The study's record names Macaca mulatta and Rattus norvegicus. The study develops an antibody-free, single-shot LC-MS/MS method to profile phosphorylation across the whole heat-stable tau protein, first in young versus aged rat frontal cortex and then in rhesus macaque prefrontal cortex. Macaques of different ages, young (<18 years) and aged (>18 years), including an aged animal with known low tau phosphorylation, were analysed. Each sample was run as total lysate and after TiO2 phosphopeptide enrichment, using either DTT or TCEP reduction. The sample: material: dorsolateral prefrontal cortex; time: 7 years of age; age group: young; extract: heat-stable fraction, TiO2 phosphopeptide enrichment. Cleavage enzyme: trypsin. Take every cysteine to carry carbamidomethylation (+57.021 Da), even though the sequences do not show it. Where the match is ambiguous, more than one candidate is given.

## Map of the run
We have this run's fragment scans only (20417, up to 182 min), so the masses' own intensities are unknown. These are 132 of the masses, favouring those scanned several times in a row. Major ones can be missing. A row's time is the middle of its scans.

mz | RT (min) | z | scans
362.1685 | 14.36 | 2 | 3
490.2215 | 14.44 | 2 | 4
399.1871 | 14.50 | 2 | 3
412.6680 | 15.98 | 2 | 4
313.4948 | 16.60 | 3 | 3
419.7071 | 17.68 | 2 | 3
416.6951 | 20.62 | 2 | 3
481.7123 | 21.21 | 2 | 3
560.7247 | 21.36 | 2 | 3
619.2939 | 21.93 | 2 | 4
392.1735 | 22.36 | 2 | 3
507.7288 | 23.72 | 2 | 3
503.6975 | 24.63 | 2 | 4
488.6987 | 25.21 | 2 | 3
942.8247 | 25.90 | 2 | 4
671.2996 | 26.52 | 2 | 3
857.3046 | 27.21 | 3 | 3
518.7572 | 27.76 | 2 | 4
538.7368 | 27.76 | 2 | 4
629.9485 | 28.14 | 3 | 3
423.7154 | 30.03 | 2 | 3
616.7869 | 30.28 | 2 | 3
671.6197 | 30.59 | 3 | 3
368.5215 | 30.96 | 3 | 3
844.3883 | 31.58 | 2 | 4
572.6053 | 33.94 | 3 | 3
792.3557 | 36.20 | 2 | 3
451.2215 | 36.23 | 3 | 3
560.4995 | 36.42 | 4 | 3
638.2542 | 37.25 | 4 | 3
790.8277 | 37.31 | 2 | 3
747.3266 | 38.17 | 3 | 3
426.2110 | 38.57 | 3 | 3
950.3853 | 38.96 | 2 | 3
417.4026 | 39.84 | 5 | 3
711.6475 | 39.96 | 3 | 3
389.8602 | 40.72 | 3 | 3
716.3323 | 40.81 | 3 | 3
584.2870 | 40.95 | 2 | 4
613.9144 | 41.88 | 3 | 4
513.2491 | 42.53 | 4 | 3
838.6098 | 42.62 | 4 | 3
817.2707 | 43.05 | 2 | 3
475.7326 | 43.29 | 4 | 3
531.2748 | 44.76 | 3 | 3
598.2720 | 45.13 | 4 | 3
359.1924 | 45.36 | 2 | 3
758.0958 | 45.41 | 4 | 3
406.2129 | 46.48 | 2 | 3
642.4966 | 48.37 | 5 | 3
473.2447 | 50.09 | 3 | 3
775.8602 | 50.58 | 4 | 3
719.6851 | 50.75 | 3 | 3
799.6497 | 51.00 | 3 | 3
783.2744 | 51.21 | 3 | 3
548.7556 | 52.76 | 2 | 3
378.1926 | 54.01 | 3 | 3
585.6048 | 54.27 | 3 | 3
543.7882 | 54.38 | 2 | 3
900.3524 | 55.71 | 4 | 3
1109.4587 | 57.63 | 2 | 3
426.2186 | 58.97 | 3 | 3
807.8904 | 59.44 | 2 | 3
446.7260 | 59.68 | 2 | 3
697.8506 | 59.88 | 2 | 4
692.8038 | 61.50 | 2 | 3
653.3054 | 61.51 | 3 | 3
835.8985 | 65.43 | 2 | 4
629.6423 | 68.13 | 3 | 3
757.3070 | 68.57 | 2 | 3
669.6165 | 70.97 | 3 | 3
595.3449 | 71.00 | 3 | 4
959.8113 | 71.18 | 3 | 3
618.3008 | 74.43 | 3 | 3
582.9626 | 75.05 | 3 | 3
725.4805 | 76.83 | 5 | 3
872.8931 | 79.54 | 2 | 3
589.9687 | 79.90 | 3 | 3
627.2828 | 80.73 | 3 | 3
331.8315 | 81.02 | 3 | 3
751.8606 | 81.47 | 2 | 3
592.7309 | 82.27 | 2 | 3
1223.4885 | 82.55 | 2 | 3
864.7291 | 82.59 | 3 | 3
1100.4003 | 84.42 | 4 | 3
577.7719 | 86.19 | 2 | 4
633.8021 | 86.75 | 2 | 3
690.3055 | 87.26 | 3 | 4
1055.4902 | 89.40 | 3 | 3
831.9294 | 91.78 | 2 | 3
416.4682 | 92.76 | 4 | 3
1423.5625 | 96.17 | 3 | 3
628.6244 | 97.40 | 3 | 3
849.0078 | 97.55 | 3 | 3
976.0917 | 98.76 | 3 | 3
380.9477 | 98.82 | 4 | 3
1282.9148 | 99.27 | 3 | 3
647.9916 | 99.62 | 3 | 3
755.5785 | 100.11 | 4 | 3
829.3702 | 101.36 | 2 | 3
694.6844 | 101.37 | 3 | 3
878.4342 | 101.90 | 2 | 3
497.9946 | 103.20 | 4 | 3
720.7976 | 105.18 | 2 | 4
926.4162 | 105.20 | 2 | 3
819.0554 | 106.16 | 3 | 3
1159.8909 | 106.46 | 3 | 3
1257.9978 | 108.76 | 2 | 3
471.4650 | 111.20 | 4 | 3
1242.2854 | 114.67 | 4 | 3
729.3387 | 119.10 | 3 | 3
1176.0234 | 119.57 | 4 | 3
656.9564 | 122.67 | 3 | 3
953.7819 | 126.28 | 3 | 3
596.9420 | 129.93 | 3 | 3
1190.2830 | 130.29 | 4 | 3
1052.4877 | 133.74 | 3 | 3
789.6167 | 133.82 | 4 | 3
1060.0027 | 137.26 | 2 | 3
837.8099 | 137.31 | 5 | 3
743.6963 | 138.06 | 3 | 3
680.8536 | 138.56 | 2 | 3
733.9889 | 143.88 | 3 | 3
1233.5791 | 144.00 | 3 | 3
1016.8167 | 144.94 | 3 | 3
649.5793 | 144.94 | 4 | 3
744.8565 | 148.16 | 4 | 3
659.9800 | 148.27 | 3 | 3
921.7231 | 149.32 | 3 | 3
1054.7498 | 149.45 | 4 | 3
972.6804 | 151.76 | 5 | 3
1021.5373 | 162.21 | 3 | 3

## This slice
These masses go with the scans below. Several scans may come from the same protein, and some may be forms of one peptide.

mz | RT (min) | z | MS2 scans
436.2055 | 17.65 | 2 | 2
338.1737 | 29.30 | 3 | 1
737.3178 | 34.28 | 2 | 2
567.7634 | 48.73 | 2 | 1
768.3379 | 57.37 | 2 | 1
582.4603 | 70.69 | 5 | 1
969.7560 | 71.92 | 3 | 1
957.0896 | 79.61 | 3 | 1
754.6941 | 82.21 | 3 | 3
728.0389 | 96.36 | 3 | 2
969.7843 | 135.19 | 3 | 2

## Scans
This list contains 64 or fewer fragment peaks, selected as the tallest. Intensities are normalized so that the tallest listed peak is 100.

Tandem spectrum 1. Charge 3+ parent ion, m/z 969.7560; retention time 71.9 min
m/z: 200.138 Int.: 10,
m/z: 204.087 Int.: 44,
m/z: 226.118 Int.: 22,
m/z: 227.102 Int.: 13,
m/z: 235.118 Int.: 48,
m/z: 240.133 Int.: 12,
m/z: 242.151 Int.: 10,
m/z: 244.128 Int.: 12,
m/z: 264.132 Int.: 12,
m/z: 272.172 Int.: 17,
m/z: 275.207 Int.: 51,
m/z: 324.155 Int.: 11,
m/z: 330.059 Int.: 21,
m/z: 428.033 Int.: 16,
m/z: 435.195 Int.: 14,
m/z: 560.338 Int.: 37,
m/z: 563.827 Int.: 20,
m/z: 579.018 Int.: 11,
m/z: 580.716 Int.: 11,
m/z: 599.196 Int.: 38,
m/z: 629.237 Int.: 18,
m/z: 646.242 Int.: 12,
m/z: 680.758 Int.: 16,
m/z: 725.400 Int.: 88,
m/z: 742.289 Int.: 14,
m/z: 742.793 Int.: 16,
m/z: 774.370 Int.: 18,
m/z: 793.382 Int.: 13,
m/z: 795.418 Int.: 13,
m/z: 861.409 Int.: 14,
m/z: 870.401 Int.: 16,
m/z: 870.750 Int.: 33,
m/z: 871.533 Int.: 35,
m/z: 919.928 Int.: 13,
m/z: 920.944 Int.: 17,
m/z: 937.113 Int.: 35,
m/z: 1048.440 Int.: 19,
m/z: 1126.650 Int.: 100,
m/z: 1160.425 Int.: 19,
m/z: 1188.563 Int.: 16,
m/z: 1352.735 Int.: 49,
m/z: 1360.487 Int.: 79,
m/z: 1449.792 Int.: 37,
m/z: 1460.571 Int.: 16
Annotation: {"internal EP": 227.102, "internal PH": 235.118, "internal DK": 244.128, "y(2)": 275.207, "internal PPE": 324.155, "b(4)": 435.195, "y(5)": 560.338, "y(11)++": 563.827, "b(12)++": 646.242, "b(13)-H3PO4++": 680.758, "y(14)++": 725.400, "y(16)-H3PO4++": 795.418, "y(8)": 871.533, "parent-H3PO4+++": 937.113, "y(11)": 1126.650, "y(13)": 1352.735, "b(13)-H3PO4": 1360.487, "y(14)": 1449.792}
Putative peptide: AEPHSEDDSHDAS[Phospho]PPEPASPTIGLDKK
Probability correct: 85%
Alternatives: none in contention
Source protein: Sterile alpha motif domain containing 14 (SAMD14, F7GTU7)

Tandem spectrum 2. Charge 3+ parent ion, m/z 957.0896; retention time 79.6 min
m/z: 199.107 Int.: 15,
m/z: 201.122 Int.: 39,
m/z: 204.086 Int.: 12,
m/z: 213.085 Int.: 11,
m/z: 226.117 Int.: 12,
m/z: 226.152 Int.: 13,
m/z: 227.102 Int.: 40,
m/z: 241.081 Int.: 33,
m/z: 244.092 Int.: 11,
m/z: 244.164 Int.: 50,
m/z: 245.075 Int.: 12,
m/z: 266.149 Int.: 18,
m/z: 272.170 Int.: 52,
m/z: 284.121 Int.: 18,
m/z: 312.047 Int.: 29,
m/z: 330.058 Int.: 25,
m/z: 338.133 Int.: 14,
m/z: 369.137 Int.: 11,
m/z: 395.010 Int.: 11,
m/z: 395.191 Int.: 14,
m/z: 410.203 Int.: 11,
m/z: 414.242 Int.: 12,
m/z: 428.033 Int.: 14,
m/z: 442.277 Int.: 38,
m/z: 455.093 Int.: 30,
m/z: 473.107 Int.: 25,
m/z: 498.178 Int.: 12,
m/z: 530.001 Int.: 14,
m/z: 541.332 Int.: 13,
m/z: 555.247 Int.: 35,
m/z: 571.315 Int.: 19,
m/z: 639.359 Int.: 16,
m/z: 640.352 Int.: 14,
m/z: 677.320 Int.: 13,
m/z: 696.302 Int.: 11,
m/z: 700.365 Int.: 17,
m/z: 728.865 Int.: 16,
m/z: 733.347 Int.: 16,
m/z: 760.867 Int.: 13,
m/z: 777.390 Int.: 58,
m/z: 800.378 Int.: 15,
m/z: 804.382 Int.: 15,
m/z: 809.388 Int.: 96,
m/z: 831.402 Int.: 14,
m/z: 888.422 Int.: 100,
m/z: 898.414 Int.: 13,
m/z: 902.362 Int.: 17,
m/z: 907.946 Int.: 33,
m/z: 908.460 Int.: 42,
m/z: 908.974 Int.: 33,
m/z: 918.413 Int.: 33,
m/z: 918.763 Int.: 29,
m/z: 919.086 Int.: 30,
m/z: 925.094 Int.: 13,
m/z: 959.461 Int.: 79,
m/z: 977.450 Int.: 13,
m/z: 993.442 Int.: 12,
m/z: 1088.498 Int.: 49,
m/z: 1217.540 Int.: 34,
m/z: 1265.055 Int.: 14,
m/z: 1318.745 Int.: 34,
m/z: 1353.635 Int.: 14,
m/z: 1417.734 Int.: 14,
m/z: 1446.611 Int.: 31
Annotation: {"b(2)": 201.122, "internal GGE": 244.092, "y(2)": 272.170, "y(4)": 442.277, "y(5)": 571.315, "y(6)": 700.365, "b(17)-H3PO4++": 777.390, "y(7)": 831.402, "y(8)": 888.422, "y(18)++": 902.362, "y(9)": 959.461, "y(10)": 1088.498, "y(11)": 1217.540, "y(14)": 1446.611}
Putative peptide: SLSSS[Phospho]PVKKANGGEGGDEEAGMEEAVPR selected as M+1
Probability correct: 40%
Alternatives: SLS[Phospho]SSPVKKAN[Deamidated]GGEGGDEEAGMEEAVPR [25%]; SLSS[Phospho]SPVKKANGGEGGDEEAGMEEAVPR selected as M+1 [10%]; SLS[Phospho]SSPVKKANGGEGGDEEAGMEEAVPR selected as M+1 [10%]
Source protein: CDC42 effector protein 4 (CDC42EP4, F7F354)

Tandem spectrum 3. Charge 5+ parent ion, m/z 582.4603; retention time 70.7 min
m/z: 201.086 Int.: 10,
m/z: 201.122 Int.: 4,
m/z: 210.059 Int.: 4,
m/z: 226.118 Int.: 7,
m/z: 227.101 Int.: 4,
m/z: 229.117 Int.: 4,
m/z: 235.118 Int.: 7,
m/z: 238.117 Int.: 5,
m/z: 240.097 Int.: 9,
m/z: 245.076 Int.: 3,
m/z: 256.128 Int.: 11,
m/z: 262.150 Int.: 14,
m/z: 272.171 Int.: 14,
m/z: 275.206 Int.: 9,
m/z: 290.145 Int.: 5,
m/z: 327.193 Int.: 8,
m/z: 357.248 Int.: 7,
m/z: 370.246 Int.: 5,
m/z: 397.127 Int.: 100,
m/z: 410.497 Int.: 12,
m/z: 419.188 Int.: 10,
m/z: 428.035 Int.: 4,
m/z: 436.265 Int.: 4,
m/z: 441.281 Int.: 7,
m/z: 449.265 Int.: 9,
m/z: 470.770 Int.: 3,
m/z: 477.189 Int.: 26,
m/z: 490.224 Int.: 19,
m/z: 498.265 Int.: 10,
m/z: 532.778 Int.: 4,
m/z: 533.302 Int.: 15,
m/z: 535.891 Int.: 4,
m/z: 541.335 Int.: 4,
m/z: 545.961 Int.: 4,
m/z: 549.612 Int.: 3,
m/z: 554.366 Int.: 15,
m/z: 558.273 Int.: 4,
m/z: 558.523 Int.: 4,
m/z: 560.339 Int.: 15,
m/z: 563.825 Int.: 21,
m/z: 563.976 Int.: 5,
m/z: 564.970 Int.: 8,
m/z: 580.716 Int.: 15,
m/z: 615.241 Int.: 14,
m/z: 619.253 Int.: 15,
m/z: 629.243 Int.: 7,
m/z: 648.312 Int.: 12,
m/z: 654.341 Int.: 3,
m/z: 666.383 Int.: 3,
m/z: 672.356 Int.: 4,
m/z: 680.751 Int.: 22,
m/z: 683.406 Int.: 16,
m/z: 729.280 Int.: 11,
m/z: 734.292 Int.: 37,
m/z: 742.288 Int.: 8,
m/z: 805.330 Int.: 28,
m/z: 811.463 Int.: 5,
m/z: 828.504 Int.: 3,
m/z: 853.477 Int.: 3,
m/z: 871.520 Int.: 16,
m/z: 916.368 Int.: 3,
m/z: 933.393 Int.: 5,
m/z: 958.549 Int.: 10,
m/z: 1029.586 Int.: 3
Annotation: {"b(2)": 201.086, "y(2)": 275.206, "y(8)++": 436.265, "y(9)-H2O++": 470.770, "y(5)": 560.339, "y(11)++": 563.825, "b(13)-H3PO4++": 680.751, "b(14)-H3PO4++": 729.280, "y(8)": 871.520, "y(9)": 958.549, "y(10)": 1029.586}
Putative peptide: AEPHSEDDSHDAS[Phospho]PPEPASPTIGLDKK selected as M+1
Probability correct: 75%
Alternatives: AEPHS[Phospho]EDDSHDASPPEPASPTIGLDKK selected as M+1 [5%]; AEPHSEDDS[Phospho]HDASPPEPASPTIGLDKK selected as M+1 [5%]
The peaks do not settle the modification site.
Source protein: Sterile alpha motif domain containing 14 (SAMD14, F7GTU7)

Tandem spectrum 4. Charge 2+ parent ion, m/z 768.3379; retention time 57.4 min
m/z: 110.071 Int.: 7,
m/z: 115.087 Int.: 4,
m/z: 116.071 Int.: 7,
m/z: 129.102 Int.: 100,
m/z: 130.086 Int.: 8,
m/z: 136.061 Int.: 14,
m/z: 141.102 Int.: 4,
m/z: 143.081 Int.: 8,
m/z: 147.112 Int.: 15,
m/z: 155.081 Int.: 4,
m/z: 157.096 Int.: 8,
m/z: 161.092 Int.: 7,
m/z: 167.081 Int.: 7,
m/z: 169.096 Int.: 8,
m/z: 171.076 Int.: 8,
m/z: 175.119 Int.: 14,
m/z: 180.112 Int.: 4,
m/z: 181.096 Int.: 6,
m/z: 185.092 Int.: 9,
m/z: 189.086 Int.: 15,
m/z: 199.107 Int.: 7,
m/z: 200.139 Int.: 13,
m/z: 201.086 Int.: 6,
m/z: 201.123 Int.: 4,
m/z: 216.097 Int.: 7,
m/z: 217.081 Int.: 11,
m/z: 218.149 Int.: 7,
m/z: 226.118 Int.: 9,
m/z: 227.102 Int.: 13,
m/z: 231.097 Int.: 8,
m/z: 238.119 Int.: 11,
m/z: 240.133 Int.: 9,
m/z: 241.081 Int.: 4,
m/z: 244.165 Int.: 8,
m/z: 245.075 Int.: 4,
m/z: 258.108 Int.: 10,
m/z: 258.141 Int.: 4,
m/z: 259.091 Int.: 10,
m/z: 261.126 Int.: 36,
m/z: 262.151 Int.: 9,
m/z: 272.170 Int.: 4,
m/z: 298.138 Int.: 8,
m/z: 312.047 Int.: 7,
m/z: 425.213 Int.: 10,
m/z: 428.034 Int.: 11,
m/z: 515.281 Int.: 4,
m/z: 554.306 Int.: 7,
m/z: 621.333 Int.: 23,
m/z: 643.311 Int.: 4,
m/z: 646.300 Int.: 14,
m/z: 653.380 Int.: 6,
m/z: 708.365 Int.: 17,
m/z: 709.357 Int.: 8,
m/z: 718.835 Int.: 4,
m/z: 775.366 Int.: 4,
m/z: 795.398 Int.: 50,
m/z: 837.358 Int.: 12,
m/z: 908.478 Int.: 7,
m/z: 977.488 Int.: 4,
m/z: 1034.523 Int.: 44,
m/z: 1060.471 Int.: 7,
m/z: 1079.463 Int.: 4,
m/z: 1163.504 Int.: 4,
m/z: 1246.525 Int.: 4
Annotation: {"a(2)": 161.092, "b(2)-H2O": 171.076, "y(1)": 175.119, "b(2)": 189.086, "b(3)-H2O": 258.108, "y(2)": 262.151, "y(3)": 425.213, "y(5)": 621.333, "y(6)": 708.365, "y(7)": 795.398, "y(8)": 908.478, "y(10)-H3PO4": 1034.523}
Putative peptide: STSQGS[Phospho]ISSPVYSR
Probability correct: 99%
Alternatives: none in contention
Source protein: Actin binding LIM protein 1 (ABLIM1, F6YH36)

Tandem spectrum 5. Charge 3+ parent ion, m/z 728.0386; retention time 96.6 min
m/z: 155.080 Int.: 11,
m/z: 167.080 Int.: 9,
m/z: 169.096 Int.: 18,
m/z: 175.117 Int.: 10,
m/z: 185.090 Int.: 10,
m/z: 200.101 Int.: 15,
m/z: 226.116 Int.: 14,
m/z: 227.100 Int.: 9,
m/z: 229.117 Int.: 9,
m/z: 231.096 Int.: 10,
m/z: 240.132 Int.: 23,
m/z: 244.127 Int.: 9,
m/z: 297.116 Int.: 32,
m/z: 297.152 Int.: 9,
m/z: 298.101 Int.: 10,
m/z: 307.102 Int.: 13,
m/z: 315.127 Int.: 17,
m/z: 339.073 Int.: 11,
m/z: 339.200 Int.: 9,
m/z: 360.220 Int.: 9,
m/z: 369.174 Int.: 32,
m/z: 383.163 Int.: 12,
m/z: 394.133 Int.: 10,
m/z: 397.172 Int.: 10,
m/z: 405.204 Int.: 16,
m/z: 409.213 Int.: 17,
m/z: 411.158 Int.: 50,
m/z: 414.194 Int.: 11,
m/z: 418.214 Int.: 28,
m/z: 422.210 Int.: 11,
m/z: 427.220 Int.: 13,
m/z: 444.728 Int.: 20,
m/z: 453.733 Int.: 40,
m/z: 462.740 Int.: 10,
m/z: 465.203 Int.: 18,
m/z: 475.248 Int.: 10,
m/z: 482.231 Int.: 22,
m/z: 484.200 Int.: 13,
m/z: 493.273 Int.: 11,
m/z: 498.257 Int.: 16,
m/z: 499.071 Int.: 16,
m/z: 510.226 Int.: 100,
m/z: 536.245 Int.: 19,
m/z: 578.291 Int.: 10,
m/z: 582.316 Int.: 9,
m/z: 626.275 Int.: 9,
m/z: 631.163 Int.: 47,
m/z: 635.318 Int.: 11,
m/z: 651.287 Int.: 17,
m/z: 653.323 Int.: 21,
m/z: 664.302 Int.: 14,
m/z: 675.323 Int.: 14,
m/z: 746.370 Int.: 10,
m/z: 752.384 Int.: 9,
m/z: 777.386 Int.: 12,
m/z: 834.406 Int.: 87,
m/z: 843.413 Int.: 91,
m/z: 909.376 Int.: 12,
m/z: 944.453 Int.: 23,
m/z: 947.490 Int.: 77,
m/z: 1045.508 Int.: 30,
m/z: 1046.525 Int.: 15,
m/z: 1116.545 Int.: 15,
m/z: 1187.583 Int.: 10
Annotation: {"b(2)": 200.101, "internal TAA-H2O": 226.116, "internal PAA": 240.132, "internal TAA": 244.127, "b(3)-H2O": 297.116, "b(3)-NH3": 298.101, "b(3)": 315.127, "internal VPAA": 339.200, "y(4)": 360.220, "internal PAAE": 369.174, "b(4)-NH3": 397.172, "b(4)": 414.194, "y(9)++": 422.210, "y(5)": 475.248, "internal PAAED": 484.200, "b(7)-H2O": 635.318, "b(7)": 653.323, "y(7)": 675.323, "y(8)": 746.370, "b(8)": 752.384, "y(9)": 843.413, "y(10)": 944.453, "y(11)": 1045.508, "y(12)": 1116.545, "y(13)": 1187.583}
Putative peptide: QADVPAAVTAAAATTPAAEDAAAK
Probability correct: 99%
Alternatives: none in contention
Source protein: Neuromodulin (EGK_11312, G7MKD0)

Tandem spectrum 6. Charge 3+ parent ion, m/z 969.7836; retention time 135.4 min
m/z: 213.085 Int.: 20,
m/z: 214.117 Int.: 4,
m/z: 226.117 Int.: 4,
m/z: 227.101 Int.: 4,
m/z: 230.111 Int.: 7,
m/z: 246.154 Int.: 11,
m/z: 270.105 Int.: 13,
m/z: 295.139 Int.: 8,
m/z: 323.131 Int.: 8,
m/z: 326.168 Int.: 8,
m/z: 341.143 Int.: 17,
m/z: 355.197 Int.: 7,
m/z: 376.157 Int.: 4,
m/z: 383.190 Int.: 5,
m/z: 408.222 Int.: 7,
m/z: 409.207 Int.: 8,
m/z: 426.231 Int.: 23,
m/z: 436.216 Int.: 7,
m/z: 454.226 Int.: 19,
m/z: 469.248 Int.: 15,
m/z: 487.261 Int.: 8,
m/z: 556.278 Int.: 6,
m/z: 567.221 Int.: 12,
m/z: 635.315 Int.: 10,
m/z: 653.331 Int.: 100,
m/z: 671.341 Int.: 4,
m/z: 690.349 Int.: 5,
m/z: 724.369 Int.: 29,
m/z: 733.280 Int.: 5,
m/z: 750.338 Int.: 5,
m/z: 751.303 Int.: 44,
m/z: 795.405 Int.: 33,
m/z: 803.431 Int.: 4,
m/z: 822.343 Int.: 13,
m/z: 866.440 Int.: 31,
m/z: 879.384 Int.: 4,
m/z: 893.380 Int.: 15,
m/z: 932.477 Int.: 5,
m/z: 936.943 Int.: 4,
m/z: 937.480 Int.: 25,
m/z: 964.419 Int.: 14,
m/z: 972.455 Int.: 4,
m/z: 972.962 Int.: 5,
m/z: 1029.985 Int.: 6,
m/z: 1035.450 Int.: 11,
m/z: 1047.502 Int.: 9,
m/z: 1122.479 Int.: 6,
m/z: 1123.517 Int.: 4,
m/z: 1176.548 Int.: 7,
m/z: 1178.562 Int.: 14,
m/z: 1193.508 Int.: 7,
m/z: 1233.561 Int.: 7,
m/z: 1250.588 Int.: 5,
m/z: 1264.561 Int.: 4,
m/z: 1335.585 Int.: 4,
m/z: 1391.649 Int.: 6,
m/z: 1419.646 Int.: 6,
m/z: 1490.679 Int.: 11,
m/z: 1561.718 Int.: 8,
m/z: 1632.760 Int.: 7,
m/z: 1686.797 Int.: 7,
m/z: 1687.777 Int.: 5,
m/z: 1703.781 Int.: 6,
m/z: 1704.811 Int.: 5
Annotation: {"internal PD": 213.085, "internal AAA": 214.117, "b(3)": 226.117, "y(2)": 246.154, "internal GPD": 270.105, "b(4)-H2O": 323.131, "internal PDL": 326.168, "b(4)": 341.143, "y(7)++": 376.157, "internal GPDL": 383.190, "a(5)": 426.231, "b(5)-H2O": 436.216, "b(5)": 454.226, "y(5)-H3PO4": 469.248, "y(6)-H3PO4": 556.278, "y(5)": 567.221, "y(7)-H3PO4": 653.331, "y(8)-H3PO4": 724.369, "y(7)": 751.303, "y(9)-H3PO4": 795.405, "y(8)": 822.343, "y(10)-H3PO4": 866.440, "y(9)": 893.380, "b(18)++": 936.943, "y(11)-H3PO4": 937.480, "y(10)": 964.419, "b(19)++": 972.455, "b(19)++ isotope": 972.962, "y(21)-H3PO4++": 1029.985, "y(11)": 1035.450, "y(24)-H3PO4++": 1178.562, "b(17)": 1686.797}
Putative peptide: AGPDLPSLPSHALEDEGWAAAAPSPGS[Phospho]AR
Probability correct: 70%
Alternatives: AGPDLPSLPSHALEDEGWAAAAPS[Phospho]PGSAR [15%]
The peaks do not settle the modification site.
Source protein: CDC42 effector protein 4 (CDC42EP4, F7F354)

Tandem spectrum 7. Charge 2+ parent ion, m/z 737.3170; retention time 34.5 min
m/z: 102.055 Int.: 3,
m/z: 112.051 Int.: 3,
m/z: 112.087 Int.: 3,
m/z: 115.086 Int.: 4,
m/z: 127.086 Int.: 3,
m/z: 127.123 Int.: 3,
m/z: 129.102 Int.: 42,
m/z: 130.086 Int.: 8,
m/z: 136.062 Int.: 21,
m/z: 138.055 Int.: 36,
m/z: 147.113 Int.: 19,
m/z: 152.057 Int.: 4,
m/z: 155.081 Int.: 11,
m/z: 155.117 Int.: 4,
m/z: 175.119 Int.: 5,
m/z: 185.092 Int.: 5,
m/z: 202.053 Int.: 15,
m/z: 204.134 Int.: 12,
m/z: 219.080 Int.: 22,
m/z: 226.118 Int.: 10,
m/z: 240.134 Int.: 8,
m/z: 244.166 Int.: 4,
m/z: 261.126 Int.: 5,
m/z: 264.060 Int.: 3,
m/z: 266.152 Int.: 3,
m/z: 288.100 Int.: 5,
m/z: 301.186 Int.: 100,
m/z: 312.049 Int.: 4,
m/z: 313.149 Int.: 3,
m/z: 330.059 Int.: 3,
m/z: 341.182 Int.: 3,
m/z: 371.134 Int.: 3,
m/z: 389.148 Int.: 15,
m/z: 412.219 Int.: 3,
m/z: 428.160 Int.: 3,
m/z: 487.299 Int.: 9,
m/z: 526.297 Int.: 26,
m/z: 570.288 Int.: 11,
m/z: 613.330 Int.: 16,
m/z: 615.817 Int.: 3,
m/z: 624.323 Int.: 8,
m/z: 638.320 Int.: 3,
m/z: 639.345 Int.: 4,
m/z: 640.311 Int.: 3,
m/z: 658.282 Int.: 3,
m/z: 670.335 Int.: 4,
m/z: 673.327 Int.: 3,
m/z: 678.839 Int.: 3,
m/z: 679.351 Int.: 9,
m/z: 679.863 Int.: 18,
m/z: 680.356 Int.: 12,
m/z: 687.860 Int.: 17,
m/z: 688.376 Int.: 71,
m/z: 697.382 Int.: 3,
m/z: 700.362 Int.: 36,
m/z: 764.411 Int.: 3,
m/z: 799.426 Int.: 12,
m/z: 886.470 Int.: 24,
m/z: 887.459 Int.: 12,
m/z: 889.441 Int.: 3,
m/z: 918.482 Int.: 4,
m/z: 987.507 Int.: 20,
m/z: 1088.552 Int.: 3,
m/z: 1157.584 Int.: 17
Annotation: {"y(1)-H2O": 129.102, "y(1)-NH3": 130.086, "y(1)": 147.113, "b(2)-CH4SO": 155.081, "internal SP": 185.092, "y(2)": 204.134, "b(2)": 219.080, "internal PQ": 226.118, "b(3)-H3PO4": 288.100, "y(3)": 301.186, "internal SPQ": 313.149, "b(4)-H3PO4": 389.148, "y(4)-NH3": 412.219, "y(5)": 526.297, "y(6)": 613.330, "y(7)": 700.362, "y(8)": 799.426, "y(9)": 886.470, "y(10)": 987.507, "y(11)": 1088.552, "y(12)-H3PO4": 1157.584}
Putative peptide: AM[Oxidation]S[Phospho]TTSVSSPQPGK
Probability correct: 98%
Alternatives: none in contention
Source protein: Drebrin-like protein (DBNL, A0A1D5QWS7)

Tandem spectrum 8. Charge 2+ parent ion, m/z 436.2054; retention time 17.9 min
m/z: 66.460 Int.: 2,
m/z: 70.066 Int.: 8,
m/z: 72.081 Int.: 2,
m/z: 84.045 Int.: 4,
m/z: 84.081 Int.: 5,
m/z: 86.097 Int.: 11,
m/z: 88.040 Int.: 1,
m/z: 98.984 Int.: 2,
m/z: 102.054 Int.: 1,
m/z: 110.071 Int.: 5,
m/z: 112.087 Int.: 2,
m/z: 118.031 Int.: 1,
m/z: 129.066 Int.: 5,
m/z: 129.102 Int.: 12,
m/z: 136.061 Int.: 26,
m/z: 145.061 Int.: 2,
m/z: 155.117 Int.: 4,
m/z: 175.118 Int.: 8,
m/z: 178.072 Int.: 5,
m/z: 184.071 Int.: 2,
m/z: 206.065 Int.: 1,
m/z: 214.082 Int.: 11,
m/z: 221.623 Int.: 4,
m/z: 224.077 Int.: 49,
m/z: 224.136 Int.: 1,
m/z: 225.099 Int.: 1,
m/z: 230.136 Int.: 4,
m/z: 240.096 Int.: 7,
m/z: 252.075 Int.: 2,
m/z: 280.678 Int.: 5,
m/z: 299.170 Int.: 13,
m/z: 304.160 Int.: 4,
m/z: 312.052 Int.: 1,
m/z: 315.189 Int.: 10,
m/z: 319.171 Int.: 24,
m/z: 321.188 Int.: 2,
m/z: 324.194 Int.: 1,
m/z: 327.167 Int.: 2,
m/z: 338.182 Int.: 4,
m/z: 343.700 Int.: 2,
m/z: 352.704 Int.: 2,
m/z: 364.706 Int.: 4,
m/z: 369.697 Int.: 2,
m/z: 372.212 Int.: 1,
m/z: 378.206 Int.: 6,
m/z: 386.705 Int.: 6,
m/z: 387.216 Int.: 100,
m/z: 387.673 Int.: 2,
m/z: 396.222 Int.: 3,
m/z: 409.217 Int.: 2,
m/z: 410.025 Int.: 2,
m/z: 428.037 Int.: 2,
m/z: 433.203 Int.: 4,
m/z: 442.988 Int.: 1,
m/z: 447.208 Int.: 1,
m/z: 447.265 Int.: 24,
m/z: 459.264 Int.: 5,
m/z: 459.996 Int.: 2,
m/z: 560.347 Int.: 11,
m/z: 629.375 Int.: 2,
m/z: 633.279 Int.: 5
Annotation: {"imm K-NH3": 84.081, "imm L/I": 86.097, "imm R-NH3": 112.087, "b(2)": 145.061, "y(1)": 175.118, "b(3)-H3PO4": 214.082, "y(4)++": 224.136, "y(5)++": 280.678, "y(6)-H3PO4++": 315.189, "y(3)": 319.171, "b(4)-H3PO4": 327.167, "y(7)-H3PO4++": 343.700, "parent-H3PO4++": 387.216, "y(4)": 447.265, "y(5)": 560.347, "y(6)-H3PO4": 629.375}
Putative peptide: SGS[Phospho]IKGSR
Probability correct: 95%
Alternatives: none in contention
Source protein: Serine/arginine-rich splicing factor 7 (SRSF7, F7GQT1)

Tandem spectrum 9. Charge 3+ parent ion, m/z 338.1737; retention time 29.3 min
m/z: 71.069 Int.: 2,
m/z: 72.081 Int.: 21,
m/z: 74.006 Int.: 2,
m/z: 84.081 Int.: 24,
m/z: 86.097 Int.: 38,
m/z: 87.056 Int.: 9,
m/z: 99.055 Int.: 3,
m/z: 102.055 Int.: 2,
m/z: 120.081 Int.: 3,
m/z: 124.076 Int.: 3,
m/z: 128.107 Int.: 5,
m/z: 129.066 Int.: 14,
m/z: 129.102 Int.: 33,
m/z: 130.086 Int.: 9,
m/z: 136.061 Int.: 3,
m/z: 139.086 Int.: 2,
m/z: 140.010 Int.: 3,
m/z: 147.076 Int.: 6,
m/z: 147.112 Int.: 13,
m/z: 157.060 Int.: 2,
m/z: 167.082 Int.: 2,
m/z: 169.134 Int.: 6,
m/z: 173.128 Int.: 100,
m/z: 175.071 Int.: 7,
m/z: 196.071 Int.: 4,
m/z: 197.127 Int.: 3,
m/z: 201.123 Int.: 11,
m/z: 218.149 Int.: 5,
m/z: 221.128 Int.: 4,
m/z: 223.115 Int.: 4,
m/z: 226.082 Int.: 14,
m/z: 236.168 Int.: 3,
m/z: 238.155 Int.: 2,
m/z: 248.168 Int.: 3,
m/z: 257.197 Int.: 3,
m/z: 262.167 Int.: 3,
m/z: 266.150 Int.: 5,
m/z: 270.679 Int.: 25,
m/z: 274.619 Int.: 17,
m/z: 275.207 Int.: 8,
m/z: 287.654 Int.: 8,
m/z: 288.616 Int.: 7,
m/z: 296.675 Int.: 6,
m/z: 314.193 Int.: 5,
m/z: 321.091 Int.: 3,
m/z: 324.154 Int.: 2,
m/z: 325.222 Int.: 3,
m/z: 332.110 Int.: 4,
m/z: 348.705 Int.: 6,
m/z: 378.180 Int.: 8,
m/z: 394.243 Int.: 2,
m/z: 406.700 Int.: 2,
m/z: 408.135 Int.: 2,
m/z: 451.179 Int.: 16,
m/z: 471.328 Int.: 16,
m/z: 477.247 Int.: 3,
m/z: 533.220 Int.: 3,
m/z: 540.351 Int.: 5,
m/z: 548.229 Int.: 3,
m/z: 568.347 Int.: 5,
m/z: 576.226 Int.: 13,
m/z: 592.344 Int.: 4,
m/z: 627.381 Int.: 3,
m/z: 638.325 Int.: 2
Annotation: {"imm V": 72.081, "imm K-NH3": 84.081, "imm L/I": 86.097, "y(1)-H2O": 129.102, "y(1)-NH3": 130.086, "internal SS-CO": 147.076, "y(1)": 147.112, "internal SS-H2O": 157.060, "internal PV-CO": 169.134, "a(2)": 173.128, "internal SS": 175.071, "internal PV": 197.127, "b(2)": 201.123, "y(4)++": 236.168, "y(2)-H2O": 257.197, "y(5)-H3PO4++": 270.679, "y(2)": 275.207, "y(6)-H3PO4++": 314.193, "internal PVK": 325.222, "y(7)++": 406.700, "y(4)": 471.328, "y(5)-H3PO4": 540.351, "y(6)-H3PO4": 627.381, "y(5)": 638.325}
Putative peptide: SLSSS[Phospho]PVKK
Probability correct: 99%
Alternatives: none in contention
Source protein: CDC42 effector protein 4 (CDC42EP4, F7F354)

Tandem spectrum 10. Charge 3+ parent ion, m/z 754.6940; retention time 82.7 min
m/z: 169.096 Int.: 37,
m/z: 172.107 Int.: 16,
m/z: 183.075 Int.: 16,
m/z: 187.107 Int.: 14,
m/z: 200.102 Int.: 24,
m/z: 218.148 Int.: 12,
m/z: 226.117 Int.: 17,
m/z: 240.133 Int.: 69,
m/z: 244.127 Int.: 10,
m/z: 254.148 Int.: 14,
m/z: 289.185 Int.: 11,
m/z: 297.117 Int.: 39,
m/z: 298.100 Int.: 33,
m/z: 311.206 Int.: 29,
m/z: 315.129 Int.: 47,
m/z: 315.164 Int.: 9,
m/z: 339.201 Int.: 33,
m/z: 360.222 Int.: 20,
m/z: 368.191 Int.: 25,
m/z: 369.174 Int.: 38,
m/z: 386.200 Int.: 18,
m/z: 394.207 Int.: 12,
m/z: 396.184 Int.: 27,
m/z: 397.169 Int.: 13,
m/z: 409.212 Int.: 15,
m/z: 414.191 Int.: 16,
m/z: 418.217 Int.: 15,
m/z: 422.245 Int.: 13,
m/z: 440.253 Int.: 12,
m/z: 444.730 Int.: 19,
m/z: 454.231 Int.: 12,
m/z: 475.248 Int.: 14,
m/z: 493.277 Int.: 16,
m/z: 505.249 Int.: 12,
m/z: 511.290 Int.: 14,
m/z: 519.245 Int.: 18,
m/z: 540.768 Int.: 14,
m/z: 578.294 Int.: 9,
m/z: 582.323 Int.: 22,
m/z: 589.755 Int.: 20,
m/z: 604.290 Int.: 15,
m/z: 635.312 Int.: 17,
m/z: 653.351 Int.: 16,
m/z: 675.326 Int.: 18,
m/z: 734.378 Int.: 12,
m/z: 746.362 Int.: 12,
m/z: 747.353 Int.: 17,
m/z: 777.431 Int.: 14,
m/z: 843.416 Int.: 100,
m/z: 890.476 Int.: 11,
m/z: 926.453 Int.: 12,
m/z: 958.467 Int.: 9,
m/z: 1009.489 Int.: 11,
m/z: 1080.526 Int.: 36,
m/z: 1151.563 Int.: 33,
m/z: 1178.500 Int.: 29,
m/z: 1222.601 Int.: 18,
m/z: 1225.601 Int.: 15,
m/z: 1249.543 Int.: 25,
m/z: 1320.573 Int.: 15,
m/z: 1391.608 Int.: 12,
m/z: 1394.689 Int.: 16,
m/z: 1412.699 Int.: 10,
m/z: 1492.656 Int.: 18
Against scan 5, this peptide measures about 79.97 Da heavier. Shared peaks include scan 5's b(2), b(3), y(4), y(5), y(7), y(8) and y(9).
Annotation: {"internal PA": 169.096, "a(2)": 172.107, "b(2)-NH3": 183.075, "b(2)": 200.102, "y(2)": 218.148, "internal TAA-H2O": 226.117, "internal PAA": 240.133, "internal TAA": 244.127, "y(3)": 289.185, "b(3)-H2O": 297.117, "b(3)-NH3": 298.100, "b(3)": 315.129, "internal TAAA": 315.164, "internal VPAA": 339.201, "y(4)": 360.222, "internal PAAE": 369.174, "b(4)-H2O": 396.184, "b(4)-NH3": 397.169, "y(5)": 475.248, "y(12)-H2O++": 589.755, "y(6)": 604.290, "b(7)-H2O": 635.312, "y(7)": 675.326, "b(8)-H2O": 734.378, "y(8)": 746.362, "y(9)": 843.416, "y(10)-H3PO4": 926.453, "y(12)-H2O": 1178.500, "y(13)-H2O": 1249.543, "y(14)-H2O": 1320.573, "y(15)-H2O": 1391.608, "y(16)-H3PO4": 1412.699, "y(16)-H2O": 1492.656}
Putative peptide: QADVPAAVTAAAATT[Phospho]PAAEDAAAK
Probability correct: 85%
Alternatives: QADVPAAVTAAAAT[Phospho]TPAAEDAAAK [5%]; QADVPAAVT[Phospho]AAAATTPAAEDAAAK [5%]
The peaks do not settle the modification site.
Source protein: Neuromodulin (EGK_11312, G7MKD0)

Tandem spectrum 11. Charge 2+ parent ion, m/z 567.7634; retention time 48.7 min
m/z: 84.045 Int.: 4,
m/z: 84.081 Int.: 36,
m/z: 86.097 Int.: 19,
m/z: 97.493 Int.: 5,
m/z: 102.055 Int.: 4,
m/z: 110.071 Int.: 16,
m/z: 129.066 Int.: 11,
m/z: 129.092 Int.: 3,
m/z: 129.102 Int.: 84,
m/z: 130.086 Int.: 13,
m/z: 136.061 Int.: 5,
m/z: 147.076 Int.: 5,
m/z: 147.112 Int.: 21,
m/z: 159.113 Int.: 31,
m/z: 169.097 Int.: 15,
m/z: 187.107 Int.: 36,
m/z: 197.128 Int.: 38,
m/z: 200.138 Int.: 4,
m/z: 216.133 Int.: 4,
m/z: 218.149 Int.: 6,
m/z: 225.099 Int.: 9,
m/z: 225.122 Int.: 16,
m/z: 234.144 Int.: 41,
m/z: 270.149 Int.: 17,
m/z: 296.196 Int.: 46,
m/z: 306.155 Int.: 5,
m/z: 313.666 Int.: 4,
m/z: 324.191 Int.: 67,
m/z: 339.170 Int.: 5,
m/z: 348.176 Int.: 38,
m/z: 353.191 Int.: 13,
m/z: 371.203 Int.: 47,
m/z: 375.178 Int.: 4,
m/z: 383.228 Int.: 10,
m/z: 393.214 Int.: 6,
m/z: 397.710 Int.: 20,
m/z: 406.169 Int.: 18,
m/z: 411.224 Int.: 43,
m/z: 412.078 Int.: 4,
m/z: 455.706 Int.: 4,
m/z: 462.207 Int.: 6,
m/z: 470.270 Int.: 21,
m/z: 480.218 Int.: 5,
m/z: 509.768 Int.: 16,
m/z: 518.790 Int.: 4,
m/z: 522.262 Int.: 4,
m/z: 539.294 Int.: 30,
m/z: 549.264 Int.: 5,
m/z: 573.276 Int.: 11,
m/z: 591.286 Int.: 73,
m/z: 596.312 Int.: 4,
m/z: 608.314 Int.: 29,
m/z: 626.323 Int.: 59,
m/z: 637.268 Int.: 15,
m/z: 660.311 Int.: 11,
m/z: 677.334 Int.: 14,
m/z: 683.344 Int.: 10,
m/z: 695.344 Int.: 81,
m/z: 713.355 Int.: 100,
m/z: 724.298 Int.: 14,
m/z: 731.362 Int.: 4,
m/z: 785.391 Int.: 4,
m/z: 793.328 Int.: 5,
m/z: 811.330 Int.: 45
Annotation: {"a(1)": 84.045, "imm K-NH3": 84.081, "imm L/I": 86.097, "imm H": 110.071, "y(1)-H2O": 129.102, "y(1)-NH3": 130.086, "y(1)": 147.112, "internal VS-CO": 159.113, "internal VS-H2O": 169.097, "internal VS": 187.107, "a(2)": 197.128, "y(2)-H2O": 216.133, "internal HS": 225.099, "b(2)": 225.122, "y(2)": 234.144, "y(5)-H3PO4++": 270.149, "a(3)": 296.196, "y(6)-H3PO4++": 313.666, "b(3)": 324.191, "y(3)-H2O": 353.191, "y(3)": 371.203, "a(4)": 383.228, "b(4)-H2O": 393.214, "y(7)++": 406.169, "b(4)": 411.224, "y(8)++": 455.706, "y(4)": 470.270, "y(5)-H3PO4": 539.294, "y(6)-H3PO4": 626.323, "y(5)": 637.268, "y(7)-H3PO4": 713.355, "y(6)": 724.298, "y(7)-H2O": 793.328, "y(7)": 811.330}
Putative peptide: [Gln->pyro-Glu]-QLVSSS[Phospho]VHSK
Probability correct: 99%
Alternatives: none in contention
Source protein: CDC42 effector protein 4 (CDC42EP4, F7F354)

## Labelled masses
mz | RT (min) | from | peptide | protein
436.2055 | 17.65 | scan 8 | SGS[Phospho]IKGSR | SRSF7
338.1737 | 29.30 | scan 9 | SLSSS[Phospho]PVKK | CDC42EP4
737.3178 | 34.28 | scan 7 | AM[Oxidation]S[Phospho]TTSVSSPQPGK | DBNL
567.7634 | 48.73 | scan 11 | [Gln->pyro-Glu]-QLVSSS[Phospho]VHSK | CDC42EP4
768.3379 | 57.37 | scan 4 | STSQGS[Phospho]ISSPVYSR | ABLIM1
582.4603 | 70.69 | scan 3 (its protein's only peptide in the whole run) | AEPHSEDDSHDAS[Phospho]PPEPASPTIGLDKK selected as M+1 (site uncertain) | SAMD14 (rests on one peptide)
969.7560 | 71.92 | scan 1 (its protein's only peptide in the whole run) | AEPHSEDDSHDAS[Phospho]PPEPASPTIGLDKK | SAMD14 (rests on one peptide)
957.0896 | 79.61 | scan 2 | SLSSS[Phospho]PVKKANGGEGGDEEAGMEEAVPR selected as M+1 (modification uncertain) | CDC42EP4
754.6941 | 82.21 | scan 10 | QADVPAAVTAAAATT[Phospho]PAAEDAAAK (site uncertain) | Neuromodulin (G7MKD0)
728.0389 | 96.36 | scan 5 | QADVPAAVTAAAATTPAAEDAAAK | Neuromodulin (G7MKD0)
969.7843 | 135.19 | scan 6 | AGPDLPSLPSHALEDEGWAAAAPSPGS[Phospho]AR (site uncertain) | CDC42EP4

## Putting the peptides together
- Scans 2, 6, 9 and 11: 4 peptides of CDC42 effector protein 4 (CDC42EP4, F7F354). These scans cover residues 6-15, 138-165 and 269-297 of its 356 residues.